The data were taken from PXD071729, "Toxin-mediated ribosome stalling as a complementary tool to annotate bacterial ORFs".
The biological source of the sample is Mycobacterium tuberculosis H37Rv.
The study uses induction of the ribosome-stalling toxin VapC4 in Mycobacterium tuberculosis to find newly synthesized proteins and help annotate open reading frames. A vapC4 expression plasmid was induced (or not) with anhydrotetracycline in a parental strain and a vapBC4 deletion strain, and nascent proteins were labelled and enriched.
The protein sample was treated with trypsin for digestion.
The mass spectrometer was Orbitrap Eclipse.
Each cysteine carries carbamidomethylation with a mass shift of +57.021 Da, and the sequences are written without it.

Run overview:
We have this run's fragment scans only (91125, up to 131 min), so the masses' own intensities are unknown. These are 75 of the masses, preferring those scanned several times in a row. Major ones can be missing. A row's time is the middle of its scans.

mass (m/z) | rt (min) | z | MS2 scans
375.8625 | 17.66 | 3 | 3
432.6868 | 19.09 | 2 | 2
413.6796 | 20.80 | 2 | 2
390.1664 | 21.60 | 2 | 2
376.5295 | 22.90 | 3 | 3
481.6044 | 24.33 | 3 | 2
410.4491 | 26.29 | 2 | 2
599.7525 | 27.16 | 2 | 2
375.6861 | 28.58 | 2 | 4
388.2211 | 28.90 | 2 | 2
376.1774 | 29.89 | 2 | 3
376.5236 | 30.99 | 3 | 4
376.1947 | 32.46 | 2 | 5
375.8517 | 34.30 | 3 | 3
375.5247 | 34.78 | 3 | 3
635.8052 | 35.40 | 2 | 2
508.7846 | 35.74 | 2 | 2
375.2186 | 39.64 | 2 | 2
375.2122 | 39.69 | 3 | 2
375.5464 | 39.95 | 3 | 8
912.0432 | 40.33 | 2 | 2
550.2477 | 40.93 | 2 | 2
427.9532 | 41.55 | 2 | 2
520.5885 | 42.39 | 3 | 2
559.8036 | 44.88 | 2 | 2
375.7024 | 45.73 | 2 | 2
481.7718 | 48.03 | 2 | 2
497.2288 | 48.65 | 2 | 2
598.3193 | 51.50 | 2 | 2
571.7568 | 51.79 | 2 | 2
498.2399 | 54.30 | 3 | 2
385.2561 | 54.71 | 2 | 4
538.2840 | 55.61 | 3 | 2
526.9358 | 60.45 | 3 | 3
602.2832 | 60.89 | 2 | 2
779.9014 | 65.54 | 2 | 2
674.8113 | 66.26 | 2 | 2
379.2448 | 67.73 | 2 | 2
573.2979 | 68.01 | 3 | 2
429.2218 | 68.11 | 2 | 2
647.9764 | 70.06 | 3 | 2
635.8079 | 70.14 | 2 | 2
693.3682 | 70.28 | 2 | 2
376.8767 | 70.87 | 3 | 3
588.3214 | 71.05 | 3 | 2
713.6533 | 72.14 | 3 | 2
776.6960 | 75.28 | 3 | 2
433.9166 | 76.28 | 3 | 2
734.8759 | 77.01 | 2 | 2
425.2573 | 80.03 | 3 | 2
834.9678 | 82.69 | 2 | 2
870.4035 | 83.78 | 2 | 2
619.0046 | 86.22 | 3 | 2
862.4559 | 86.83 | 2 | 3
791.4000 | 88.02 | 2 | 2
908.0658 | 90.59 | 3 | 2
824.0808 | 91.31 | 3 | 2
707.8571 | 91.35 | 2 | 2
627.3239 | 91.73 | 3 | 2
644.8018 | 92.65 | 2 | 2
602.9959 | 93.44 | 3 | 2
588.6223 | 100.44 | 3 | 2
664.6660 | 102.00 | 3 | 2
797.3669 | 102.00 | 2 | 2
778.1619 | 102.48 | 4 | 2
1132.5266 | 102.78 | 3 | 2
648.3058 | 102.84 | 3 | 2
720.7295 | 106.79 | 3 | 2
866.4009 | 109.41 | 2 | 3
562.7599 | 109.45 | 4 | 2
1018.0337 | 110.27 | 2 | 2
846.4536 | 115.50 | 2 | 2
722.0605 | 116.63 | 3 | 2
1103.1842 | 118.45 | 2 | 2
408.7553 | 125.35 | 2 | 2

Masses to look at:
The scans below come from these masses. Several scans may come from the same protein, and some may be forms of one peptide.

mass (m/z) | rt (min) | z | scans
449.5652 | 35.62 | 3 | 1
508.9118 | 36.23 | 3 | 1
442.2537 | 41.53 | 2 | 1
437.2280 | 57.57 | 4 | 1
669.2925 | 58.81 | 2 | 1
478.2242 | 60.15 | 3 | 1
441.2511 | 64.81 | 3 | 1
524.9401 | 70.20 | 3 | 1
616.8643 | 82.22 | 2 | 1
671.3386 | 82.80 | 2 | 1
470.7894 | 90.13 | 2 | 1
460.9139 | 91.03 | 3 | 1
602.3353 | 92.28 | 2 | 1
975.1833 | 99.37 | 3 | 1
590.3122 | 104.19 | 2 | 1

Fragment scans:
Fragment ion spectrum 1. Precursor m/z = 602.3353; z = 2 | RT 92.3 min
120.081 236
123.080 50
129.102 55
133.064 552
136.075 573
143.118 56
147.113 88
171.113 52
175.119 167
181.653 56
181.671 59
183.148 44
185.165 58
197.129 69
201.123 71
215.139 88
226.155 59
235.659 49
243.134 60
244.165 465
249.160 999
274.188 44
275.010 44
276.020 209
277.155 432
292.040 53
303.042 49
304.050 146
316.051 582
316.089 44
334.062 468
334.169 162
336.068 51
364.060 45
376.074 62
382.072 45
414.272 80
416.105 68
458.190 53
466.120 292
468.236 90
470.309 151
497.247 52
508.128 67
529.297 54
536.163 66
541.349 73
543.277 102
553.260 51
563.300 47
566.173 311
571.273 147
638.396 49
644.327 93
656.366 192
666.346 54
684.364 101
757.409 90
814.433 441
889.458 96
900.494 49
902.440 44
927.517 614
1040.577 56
Interpreted peaks: 147.113 y1 +K, 244.165 y2 +P, 414.272 y4 +GI, 529.297 y5 +D, 644.327 y6 +D, 757.409 y7 +L, 814.433 y8 +G, 927.517 y9 +L, 277.155 b2 +YL, 129.102 y1-H2O, 226.155 y2-H2O, 249.160 a2, 136.075 Y immonium
Sequence: YLLGLDDGIPK (secure)
Source protein: Probable biotin sulfoxide reductase BisC (BDS reductase) (BSO reductase) (bisC, O06817)

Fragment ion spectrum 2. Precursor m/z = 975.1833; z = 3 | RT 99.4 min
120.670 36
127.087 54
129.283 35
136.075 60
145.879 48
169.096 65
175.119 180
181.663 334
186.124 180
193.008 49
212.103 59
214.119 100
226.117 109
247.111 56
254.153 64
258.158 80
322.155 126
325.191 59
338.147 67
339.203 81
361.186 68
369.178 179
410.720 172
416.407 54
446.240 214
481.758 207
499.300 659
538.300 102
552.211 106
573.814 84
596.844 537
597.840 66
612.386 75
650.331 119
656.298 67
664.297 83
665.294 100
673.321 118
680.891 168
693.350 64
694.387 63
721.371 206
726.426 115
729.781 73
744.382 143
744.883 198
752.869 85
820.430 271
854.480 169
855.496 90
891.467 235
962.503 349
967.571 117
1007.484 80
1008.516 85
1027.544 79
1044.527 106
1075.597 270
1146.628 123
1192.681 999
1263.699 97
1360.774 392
Interpreted peaks: 175.119 y1 +R, 499.300 y5, 612.386 y6 +L, 726.426 y7 +N, 854.480 y8 +Q, 967.571 y9 +L, 1192.681 y11 +PQ, 596.844 y11 2+, 1360.774 y13 +PA, 680.891 y13 2+, 650.331 b7, 721.371 b8 +A, 361.186 b8 2+, 820.430 b9 +V, 410.720 b9 2+, 891.467 b10 +A, 446.240 b10 2+, 962.503 b11 +A, 481.758 b11 2+, 1075.597 b12 +L, 538.300 b12 2+, 1146.628 b13 +A, 573.814 b13 2+, 169.096 int(PA), 212.103 int(NP), 226.117 int(PQ), 339.203 int(PQL), 694.387 int(PQLQNL)
Sequence: VHGGDIAAVAALASDTNPAPQLQNLPGAVR (secure)
Source protein: Probable biotin sulfoxide reductase BisC (BDS reductase) (BSO reductase) (bisC, O06817)

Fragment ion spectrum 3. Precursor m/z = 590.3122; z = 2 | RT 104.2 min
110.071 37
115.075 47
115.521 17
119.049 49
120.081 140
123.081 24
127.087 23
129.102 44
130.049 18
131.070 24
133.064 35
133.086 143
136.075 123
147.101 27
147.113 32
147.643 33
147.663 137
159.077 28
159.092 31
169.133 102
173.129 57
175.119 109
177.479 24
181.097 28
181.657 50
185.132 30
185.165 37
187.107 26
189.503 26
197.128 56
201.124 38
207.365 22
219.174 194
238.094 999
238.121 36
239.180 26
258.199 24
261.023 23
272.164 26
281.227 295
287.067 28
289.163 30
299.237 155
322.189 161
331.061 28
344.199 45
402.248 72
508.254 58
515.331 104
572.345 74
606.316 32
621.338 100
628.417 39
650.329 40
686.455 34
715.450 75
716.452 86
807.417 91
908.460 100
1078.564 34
Interpreted peaks: 175.119 y1 +R, 322.189 y2 +F, 508.254 y4 +AD, 621.338 y5 +L, 807.417 y6 +W, 908.460 y7 +T, 1078.564 y9 +GL, 159.077 b2 +TG, 272.164 b3 +L, 120.081 F immonium, 159.092 W immonium
Sequence: TGLTWLADFR (secure)
Source protein: Probable biotin sulfoxide reductase BisC (BDS reductase) (BSO reductase) (bisC, O06817)

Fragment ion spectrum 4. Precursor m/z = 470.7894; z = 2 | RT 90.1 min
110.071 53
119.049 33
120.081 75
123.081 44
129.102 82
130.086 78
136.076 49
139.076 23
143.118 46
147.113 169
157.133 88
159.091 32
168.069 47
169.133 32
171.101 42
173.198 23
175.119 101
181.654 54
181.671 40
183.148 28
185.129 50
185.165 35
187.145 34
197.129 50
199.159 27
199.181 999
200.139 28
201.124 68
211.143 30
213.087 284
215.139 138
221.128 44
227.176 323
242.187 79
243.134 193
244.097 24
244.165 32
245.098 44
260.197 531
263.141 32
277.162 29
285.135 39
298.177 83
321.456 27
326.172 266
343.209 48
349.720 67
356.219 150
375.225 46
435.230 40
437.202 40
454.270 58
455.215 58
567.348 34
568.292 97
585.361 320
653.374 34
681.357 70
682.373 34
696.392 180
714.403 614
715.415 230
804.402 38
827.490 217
Interpreted peaks: 147.113 y1 +K, 260.197 y2 +I, 375.225 y3 +D, 585.361 y5 +LP, 714.403 y6 +E, 827.490 y7 +L, 227.176 b2 +LL, 356.219 b3 +E, 129.102 y1-H2O, 130.086 y1-NH3, 242.187 y2-H2O, 454.270 y4-H2O, 567.348 y5-H2O, 696.392 y6-H2O, 199.181 a2, 183.148 int(LP-CO), 211.143 int(LP), 213.087 int(PD), 215.139 int(LE-CO), 243.134 int(LE), 326.172 int(LPD), 455.215 int(ELPD)
Sequence: LLELPDIK (secure)
Source protein: Probable biotin sulfoxide reductase BisC (BDS reductase) (BSO reductase) (bisC, O06817)

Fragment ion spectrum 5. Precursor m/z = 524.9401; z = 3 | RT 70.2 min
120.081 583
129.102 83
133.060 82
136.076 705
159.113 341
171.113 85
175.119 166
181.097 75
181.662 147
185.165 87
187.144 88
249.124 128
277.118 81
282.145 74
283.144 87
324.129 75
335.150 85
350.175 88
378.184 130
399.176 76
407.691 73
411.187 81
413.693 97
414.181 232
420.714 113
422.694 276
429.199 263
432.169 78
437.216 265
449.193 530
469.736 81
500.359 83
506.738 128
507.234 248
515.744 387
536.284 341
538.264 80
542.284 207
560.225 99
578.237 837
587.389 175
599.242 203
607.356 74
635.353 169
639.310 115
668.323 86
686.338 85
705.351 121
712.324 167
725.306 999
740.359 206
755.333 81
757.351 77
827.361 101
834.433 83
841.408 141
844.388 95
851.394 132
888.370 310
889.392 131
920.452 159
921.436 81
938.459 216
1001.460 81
Interpreted peaks: 175.119 y1 +R, 538.264 y4 +SFE, 639.310 y5 +T, 740.359 y6 +T, 841.408 y7 +T, 938.459 y8 +P, 469.736 y8 2+, 324.129 b3 +HAD, 437.216 b4 +I, 536.284 b5 +V, 635.353 b6 +V, 920.452 y8-H2O, 921.436 y8-NH3, 607.356 a6, 120.081 F immonium
Sequence: HADIVVPTTTSFER (secure)
Source protein: Probable biotin sulfoxide reductase BisC (BDS reductase) (BSO reductase) (bisC, O06817)
Further peaks fit a co-eluting peptide: GSPTTELYFENCR/3 at m/z 525.24, with 335.150 y2, 449.193 y3, 578.237 y4, 686.338 b7, 725.306 y5, 888.370 y6

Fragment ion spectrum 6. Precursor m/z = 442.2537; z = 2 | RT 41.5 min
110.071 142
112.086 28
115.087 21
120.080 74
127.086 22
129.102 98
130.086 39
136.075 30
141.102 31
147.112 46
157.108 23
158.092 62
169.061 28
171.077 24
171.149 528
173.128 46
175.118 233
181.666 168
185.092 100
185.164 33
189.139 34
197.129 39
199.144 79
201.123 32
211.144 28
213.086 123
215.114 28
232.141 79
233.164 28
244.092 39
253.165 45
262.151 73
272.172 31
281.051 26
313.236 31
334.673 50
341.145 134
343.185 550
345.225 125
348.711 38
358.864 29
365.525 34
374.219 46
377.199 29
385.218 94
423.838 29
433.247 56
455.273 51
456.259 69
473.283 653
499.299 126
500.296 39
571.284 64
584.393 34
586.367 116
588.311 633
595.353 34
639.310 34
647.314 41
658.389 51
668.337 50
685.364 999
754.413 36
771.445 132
Interpreted peaks: 175.118 y1 +R, 232.141 y2 +G, 345.225 y3 +L, 473.283 y4 +Q, 588.311 y5 +D, 685.364 y6 +P, 343.185 y6 2+, 199.144 b2 +VV, 157.108 y1-H2O, 158.092 y1-NH3, 215.114 y2-NH3, 455.273 y4-H2O, 456.259 y4-NH3, 571.284 y5-NH3, 668.337 y6-NH3, 334.673 y6-NH3 2+, 171.149 a2, 433.247 prec-H2O 2+, 185.092 int(PD-CO), 197.129 int(VP), 213.086 int(PD), 244.092 int(DQ), 341.145 int(PDQ), 112.086 R-NH3 immonium
Sequence: VVPDQLGR (secure)
Source protein: Uncharacterized protein Rv2558 (Rv2558, P9WLA3)

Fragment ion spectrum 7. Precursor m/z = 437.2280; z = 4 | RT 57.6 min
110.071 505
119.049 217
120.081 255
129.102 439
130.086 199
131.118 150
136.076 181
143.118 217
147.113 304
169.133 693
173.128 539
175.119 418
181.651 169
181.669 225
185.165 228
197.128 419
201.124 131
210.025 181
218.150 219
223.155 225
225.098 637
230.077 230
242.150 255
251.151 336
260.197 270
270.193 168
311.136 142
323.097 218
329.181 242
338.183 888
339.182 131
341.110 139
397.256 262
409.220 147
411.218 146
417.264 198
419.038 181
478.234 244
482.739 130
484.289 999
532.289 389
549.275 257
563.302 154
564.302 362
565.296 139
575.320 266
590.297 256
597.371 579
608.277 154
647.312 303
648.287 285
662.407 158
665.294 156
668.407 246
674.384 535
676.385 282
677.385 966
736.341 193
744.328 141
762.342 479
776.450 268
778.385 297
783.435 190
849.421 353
Interpreted peaks: 147.113 y1 +K, 260.197 y2 +I, 397.256 y3 +H, 484.289 y4 +S, 597.371 y5 +I, 668.407 y6 +A, 783.435 y7 +D, 242.150 b2 +LQ, 778.385 b8, 849.421 b9 +A, 129.102 y1-H2O, 130.086 y1-NH3, 590.297 y12-H2O 2+, 532.289 b5-NH3, 230.077 int(GGD), 338.183 int(ISH), 409.220 int(AISH), 110.071 H immonium
Sequence: LQLHGGDGANDAISHIK (secure)
Source protein: Probable carboxylesterase Culp3 (cut3, P9WP39)

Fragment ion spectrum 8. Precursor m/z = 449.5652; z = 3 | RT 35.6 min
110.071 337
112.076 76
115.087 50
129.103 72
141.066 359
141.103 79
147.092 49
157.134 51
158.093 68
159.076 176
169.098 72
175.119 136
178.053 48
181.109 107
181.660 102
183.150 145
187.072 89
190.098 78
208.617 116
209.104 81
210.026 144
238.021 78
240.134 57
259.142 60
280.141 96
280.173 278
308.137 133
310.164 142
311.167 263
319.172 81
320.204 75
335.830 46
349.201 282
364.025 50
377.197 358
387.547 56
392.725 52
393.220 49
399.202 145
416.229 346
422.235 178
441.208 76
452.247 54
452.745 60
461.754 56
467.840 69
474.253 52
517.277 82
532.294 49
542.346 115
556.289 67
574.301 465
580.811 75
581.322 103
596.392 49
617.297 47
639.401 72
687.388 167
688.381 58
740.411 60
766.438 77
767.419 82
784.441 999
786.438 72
Interpreted peaks: 175.119 y1 +R, 319.172 y3 +SG, 416.229 y4 +P, 208.617 y4 2+, 517.277 y5 +T, 259.142 y5 2+, 574.301 y6 +G, 687.388 y7 +L, 784.441 y8 +P, 392.725 y8 2+, 532.294 y11 2+ +AAH, 580.811 y12 2+ +P, 387.547 y12 3+, 187.072 b2 +AD, 158.093 y1-NH3, 399.202 y4-NH3, 556.289 y6-H2O, 766.438 y8-H2O, 767.419 y8-NH3, 452.247 y9-H2O 2+, 452.745 y9-NH3 2+, 159.076 a2, 141.103 int(PA-CO), 169.098 int(PA), 181.109 int(AH-CO), 209.104 int(AH), 240.134 int(PAA), 280.141 int(AAH), 377.197 int(PAAH), 474.253 int(PAAHP), 110.071 H immonium
Sequence: ADPAAHPLGTPSGR (secure)
Source protein: Probable biotin sulfoxide reductase BisC (BDS reductase) (BSO reductase) (bisC, O06817)

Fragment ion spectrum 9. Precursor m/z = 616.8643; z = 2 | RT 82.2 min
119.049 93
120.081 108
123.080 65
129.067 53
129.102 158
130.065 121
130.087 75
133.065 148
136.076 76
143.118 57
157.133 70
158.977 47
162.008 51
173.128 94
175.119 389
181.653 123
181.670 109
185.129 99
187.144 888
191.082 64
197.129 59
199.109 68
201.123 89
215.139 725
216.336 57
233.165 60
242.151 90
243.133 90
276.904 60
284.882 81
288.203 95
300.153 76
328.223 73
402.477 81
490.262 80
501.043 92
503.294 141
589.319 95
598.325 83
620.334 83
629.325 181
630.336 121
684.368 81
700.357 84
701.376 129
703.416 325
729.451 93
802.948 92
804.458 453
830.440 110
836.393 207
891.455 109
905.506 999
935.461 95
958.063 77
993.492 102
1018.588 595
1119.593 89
Interpreted peaks: 175.119 y1 +R, 503.294 y4 +SLQ, 703.416 y6 +SL, 804.458 y7 +T, 905.506 y8 +T, 1018.588 y9 +I, 215.139 b2 +TL, 328.223 b3 +I, 197.129 b2-H2O, 187.144 a2, 173.128 int(SL-CO), 201.123 int(SL), 242.151 int(LQ)
Sequence: TLITTSLSLQR (secure)
Source protein: Probable biotin sulfoxide reductase BisC (BDS reductase) (BSO reductase) (bisC, O06817)

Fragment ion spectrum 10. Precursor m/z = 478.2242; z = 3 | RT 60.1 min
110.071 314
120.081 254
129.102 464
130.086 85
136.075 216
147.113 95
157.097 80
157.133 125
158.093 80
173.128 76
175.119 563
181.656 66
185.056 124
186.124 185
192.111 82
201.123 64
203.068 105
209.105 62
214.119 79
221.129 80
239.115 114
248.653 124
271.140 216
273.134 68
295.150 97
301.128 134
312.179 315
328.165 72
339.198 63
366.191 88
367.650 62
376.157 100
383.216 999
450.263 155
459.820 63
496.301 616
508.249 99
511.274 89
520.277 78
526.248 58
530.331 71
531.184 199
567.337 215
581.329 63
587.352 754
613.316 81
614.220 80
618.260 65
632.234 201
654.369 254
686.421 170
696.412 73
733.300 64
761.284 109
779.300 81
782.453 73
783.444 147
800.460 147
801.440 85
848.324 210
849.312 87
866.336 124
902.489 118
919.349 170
Interpreted peaks: 175.119 y1 +R, 312.179 y2 +H, 383.216 y3 +A, 192.111 y3 2+, 496.301 y4 +L, 248.653 y4 2+, 567.337 y5 +A, 654.369 y6 +S, 801.440 y7 +F, 902.489 y8 +T, 520.277 y9 2+ +H, 531.184 b4, 632.234 b5 +T, 779.300 b6 +F, 866.336 b7 +S, 158.093 y1-NH3, 295.150 y2-NH3, 366.191 y3-NH3, 511.274 y9-H2O 2+, 614.220 b5-H2O, 761.284 b6-H2O, 848.324 b7-H2O, 919.349 b8-H2O, 203.068 a2, 209.105 int(AH), 239.115 int(HT), 273.134 int(YH-CO), 301.128 int(YH), 110.071 H immonium, 120.081 F immonium, 136.075 Y immonium
Sequence: DDYHTFSALAHR (secure)
Source protein: Probable biotin sulfoxide reductase BisC (BDS reductase) (BSO reductase) (bisC, O06817)
Further peaks fit a co-eluting peptide: GVNVGGVNLK/2 at m/z 478.78, with 147.113 y1, 157.097 b2, 271.140 b3, 530.331 y5, 587.352 y6, 686.421 y7, 800.460 y8

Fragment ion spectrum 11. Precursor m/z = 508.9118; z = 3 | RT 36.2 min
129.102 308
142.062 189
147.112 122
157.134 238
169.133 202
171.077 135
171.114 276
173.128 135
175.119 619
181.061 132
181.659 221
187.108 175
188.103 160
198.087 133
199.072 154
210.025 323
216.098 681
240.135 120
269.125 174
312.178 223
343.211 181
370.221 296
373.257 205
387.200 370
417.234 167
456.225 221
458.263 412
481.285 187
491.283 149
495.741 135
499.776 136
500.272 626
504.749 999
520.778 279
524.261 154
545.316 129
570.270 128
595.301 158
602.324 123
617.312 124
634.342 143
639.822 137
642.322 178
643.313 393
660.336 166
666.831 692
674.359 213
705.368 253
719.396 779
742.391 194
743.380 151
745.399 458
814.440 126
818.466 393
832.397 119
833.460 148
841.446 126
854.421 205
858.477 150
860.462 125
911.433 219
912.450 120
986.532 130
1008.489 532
Interpreted peaks: 175.119 y1 +R, 387.200 y3 +PD, 524.261 y4 +H, 595.301 y5 +A, 854.421 y8 +GTT, 911.433 y9 +G, 456.225 y9 2+, 1008.489 y10 +P, 504.749 y10 2+, 570.270 y11 2+ +M, 216.098 b2 +NT, 495.741 y10-H2O 2+, 198.087 b2-H2O, 199.072 b2-NH3, 269.125 b3-H2O, 188.103 a2
Sequence: NTAVMPGGTTAHPDR (secure)
Source protein: Probable biotin sulfoxide reductase BisC (BDS reductase) (BSO reductase) (bisC, O06817)

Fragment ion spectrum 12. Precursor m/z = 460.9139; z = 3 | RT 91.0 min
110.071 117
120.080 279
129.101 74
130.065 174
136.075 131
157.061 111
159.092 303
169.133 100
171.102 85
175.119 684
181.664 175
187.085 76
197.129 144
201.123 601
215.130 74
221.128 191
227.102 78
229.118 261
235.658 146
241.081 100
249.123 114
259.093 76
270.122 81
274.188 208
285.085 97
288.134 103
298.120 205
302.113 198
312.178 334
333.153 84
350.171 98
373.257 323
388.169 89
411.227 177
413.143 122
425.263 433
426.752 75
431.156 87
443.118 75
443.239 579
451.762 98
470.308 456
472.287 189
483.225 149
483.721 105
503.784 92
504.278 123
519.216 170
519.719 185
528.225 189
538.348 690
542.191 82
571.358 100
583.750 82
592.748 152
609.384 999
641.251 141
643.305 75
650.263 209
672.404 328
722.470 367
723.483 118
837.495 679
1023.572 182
Interpreted peaks: 175.119 y1 +R, 312.178 y2 +H, 425.263 y3 +L, 538.348 y4 +L, 609.384 y5 +A, 722.470 y6 +I, 837.495 y7 +D, 1023.572 y8 +W, 229.118 b2 +VE, 503.784 y8-NH3 2+, 641.251 b5-H2O, 201.123 a2, 241.081 int(EE-H2O), 259.093 int(EE), 302.113 int(WD), 413.143 int(EWD-H2O), 431.156 int(EWD), 110.071 H immonium, 159.092 W immonium
Sequence: VEEWDIALLHR (secure)
Source protein: Uncharacterized protein Rv2558 (Rv2558, P9WLA3)

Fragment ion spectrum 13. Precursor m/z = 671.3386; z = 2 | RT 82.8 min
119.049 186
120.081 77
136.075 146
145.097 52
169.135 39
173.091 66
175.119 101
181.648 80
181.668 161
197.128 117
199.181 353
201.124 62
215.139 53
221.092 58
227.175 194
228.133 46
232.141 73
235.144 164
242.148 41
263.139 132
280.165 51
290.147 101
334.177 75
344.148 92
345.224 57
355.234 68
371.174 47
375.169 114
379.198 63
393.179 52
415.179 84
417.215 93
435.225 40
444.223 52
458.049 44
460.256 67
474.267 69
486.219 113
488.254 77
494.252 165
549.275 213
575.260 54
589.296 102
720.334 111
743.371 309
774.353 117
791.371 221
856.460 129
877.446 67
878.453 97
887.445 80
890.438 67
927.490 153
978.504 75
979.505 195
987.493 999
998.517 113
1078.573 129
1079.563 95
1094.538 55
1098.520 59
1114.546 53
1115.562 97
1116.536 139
Interpreted peaks: 175.119 y1 +R, 290.147 y2 +D, 743.371 y7, 856.460 y8 +I, 927.490 y9 +A, 998.517 y10 +A, 344.148 b3 +DDI, 415.179 b4 +A, 486.219 b5 +A
Sequence: DDIAAIAGPLDDR (secure)
Source protein: Probable biotin sulfoxide reductase BisC (BDS reductase) (BSO reductase) (bisC, O06817)
Further peaks fit a co-eluting peptide: ILVQIAQMPDGR/2 at m/z 670.87, with 227.175 b2, 232.141 y2, 444.223 y4, 575.260 y5, 774.353 y7, 887.445 y8

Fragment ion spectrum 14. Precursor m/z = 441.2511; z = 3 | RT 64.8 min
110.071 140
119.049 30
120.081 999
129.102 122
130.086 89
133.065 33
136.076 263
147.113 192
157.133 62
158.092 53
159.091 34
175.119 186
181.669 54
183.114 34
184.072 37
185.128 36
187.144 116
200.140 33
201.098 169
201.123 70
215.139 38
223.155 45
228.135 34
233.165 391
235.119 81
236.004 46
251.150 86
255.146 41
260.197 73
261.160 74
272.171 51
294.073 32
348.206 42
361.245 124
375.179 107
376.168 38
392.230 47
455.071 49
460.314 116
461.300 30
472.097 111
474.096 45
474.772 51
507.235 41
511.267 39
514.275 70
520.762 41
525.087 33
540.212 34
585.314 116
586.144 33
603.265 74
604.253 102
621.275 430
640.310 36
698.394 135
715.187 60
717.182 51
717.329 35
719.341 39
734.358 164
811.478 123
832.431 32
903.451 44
Interpreted peaks: 175.119 y1 +R, 272.171 y2 +P, 514.275 y4 +NQ, 585.314 y5 +A, 698.394 y6 +I, 811.478 y7 +L, 474.772 y8 2+ +H, 511.267 b4, 158.092 y1-NH3, 255.146 y2-NH3, 348.206 int(PLH), 110.071 H immonium, 136.076 Y immonium
Sequence: YPLHLIANQPR (secure)
Source protein: Probable biotin sulfoxide reductase BisC (BDS reductase) (BSO reductase) (bisC, O06817)

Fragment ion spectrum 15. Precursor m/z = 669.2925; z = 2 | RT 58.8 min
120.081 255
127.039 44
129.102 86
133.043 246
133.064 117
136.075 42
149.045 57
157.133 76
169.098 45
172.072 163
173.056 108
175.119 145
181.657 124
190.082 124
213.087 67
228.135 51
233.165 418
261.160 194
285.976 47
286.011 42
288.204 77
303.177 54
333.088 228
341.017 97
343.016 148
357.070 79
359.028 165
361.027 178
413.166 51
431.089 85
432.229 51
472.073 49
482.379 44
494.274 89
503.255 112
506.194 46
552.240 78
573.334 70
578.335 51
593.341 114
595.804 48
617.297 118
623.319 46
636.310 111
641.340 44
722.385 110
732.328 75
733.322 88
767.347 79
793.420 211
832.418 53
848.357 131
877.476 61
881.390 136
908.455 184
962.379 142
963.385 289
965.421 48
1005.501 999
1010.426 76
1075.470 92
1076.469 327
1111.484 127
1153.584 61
Interpreted peaks: 175.119 y1 +R, 494.274 y4 +TFA, 593.341 y5 +V, 722.385 y6 +E, 793.420 y7 +A, 908.455 y8 +D, 1005.501 y9 +P, 503.255 y9 2+, 173.056 b2 +DG, 333.088 b3 +C, 413.166 int(PDAE), 120.081 F immonium, 133.043 C(cam) immonium
Sequence: DGCPDAEVTFAR (secure)
Source protein: Probable carboxylesterase Culp3 (cut3, P9WP39)

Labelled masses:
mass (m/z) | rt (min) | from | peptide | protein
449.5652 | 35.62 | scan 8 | ADPAAHPLGTPSGR | bisC
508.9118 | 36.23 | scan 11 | NTAVMPGGTTAHPDR | bisC
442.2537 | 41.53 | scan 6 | VVPDQLGR | Rv2558
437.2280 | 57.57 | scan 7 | LQLHGGDGANDAISHIK | cut3
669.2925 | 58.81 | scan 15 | DGCPDAEVTFAR | cut3
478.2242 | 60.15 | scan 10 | DDYHTFSALAHR | bisC
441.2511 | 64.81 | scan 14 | YPLHLIANQPR | bisC
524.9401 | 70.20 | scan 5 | HADIVVPTTTSFER | bisC
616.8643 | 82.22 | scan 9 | TLITTSLSLQR | bisC
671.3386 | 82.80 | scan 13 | DDIAAIAGPLDDR | bisC
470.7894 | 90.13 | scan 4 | LLELPDIK | bisC
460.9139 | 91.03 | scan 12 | VEEWDIALLHR | Rv2558
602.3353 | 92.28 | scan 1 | YLLGLDDGIPK | bisC
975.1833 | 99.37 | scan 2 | VHGGDIAAVAALASDTNPAPQLQNLPGAVR | bisC
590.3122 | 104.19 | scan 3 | TGLTWLADFR | bisC

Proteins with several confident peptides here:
- Scans 1, 2, 3, 4, 5, 8, 9, 10, 11, 13 and 14: 11 peptides of Probable biotin sulfoxide reductase BisC (BDS reductase) (BSO reductase) (bisC, O06817). These scans cover residues 17-46, 188-202, 223-235, 281-291, 319-329, 411-418, 460-473, 500-511, 561-584 and 621-631 of its 766 residues.
- Scans 6 and 12: 2 peptides of Uncharacterized protein Rv2558 (Rv2558, P9WLA3). These scans cover residues 115-125 and 142-149 of its 236 residues.
- Scans 7 and 15: 2 peptides of Probable carboxylesterase Culp3 (cut3, P9WP39). These scans cover residues 42-53 and 92-108 of its 262 residues.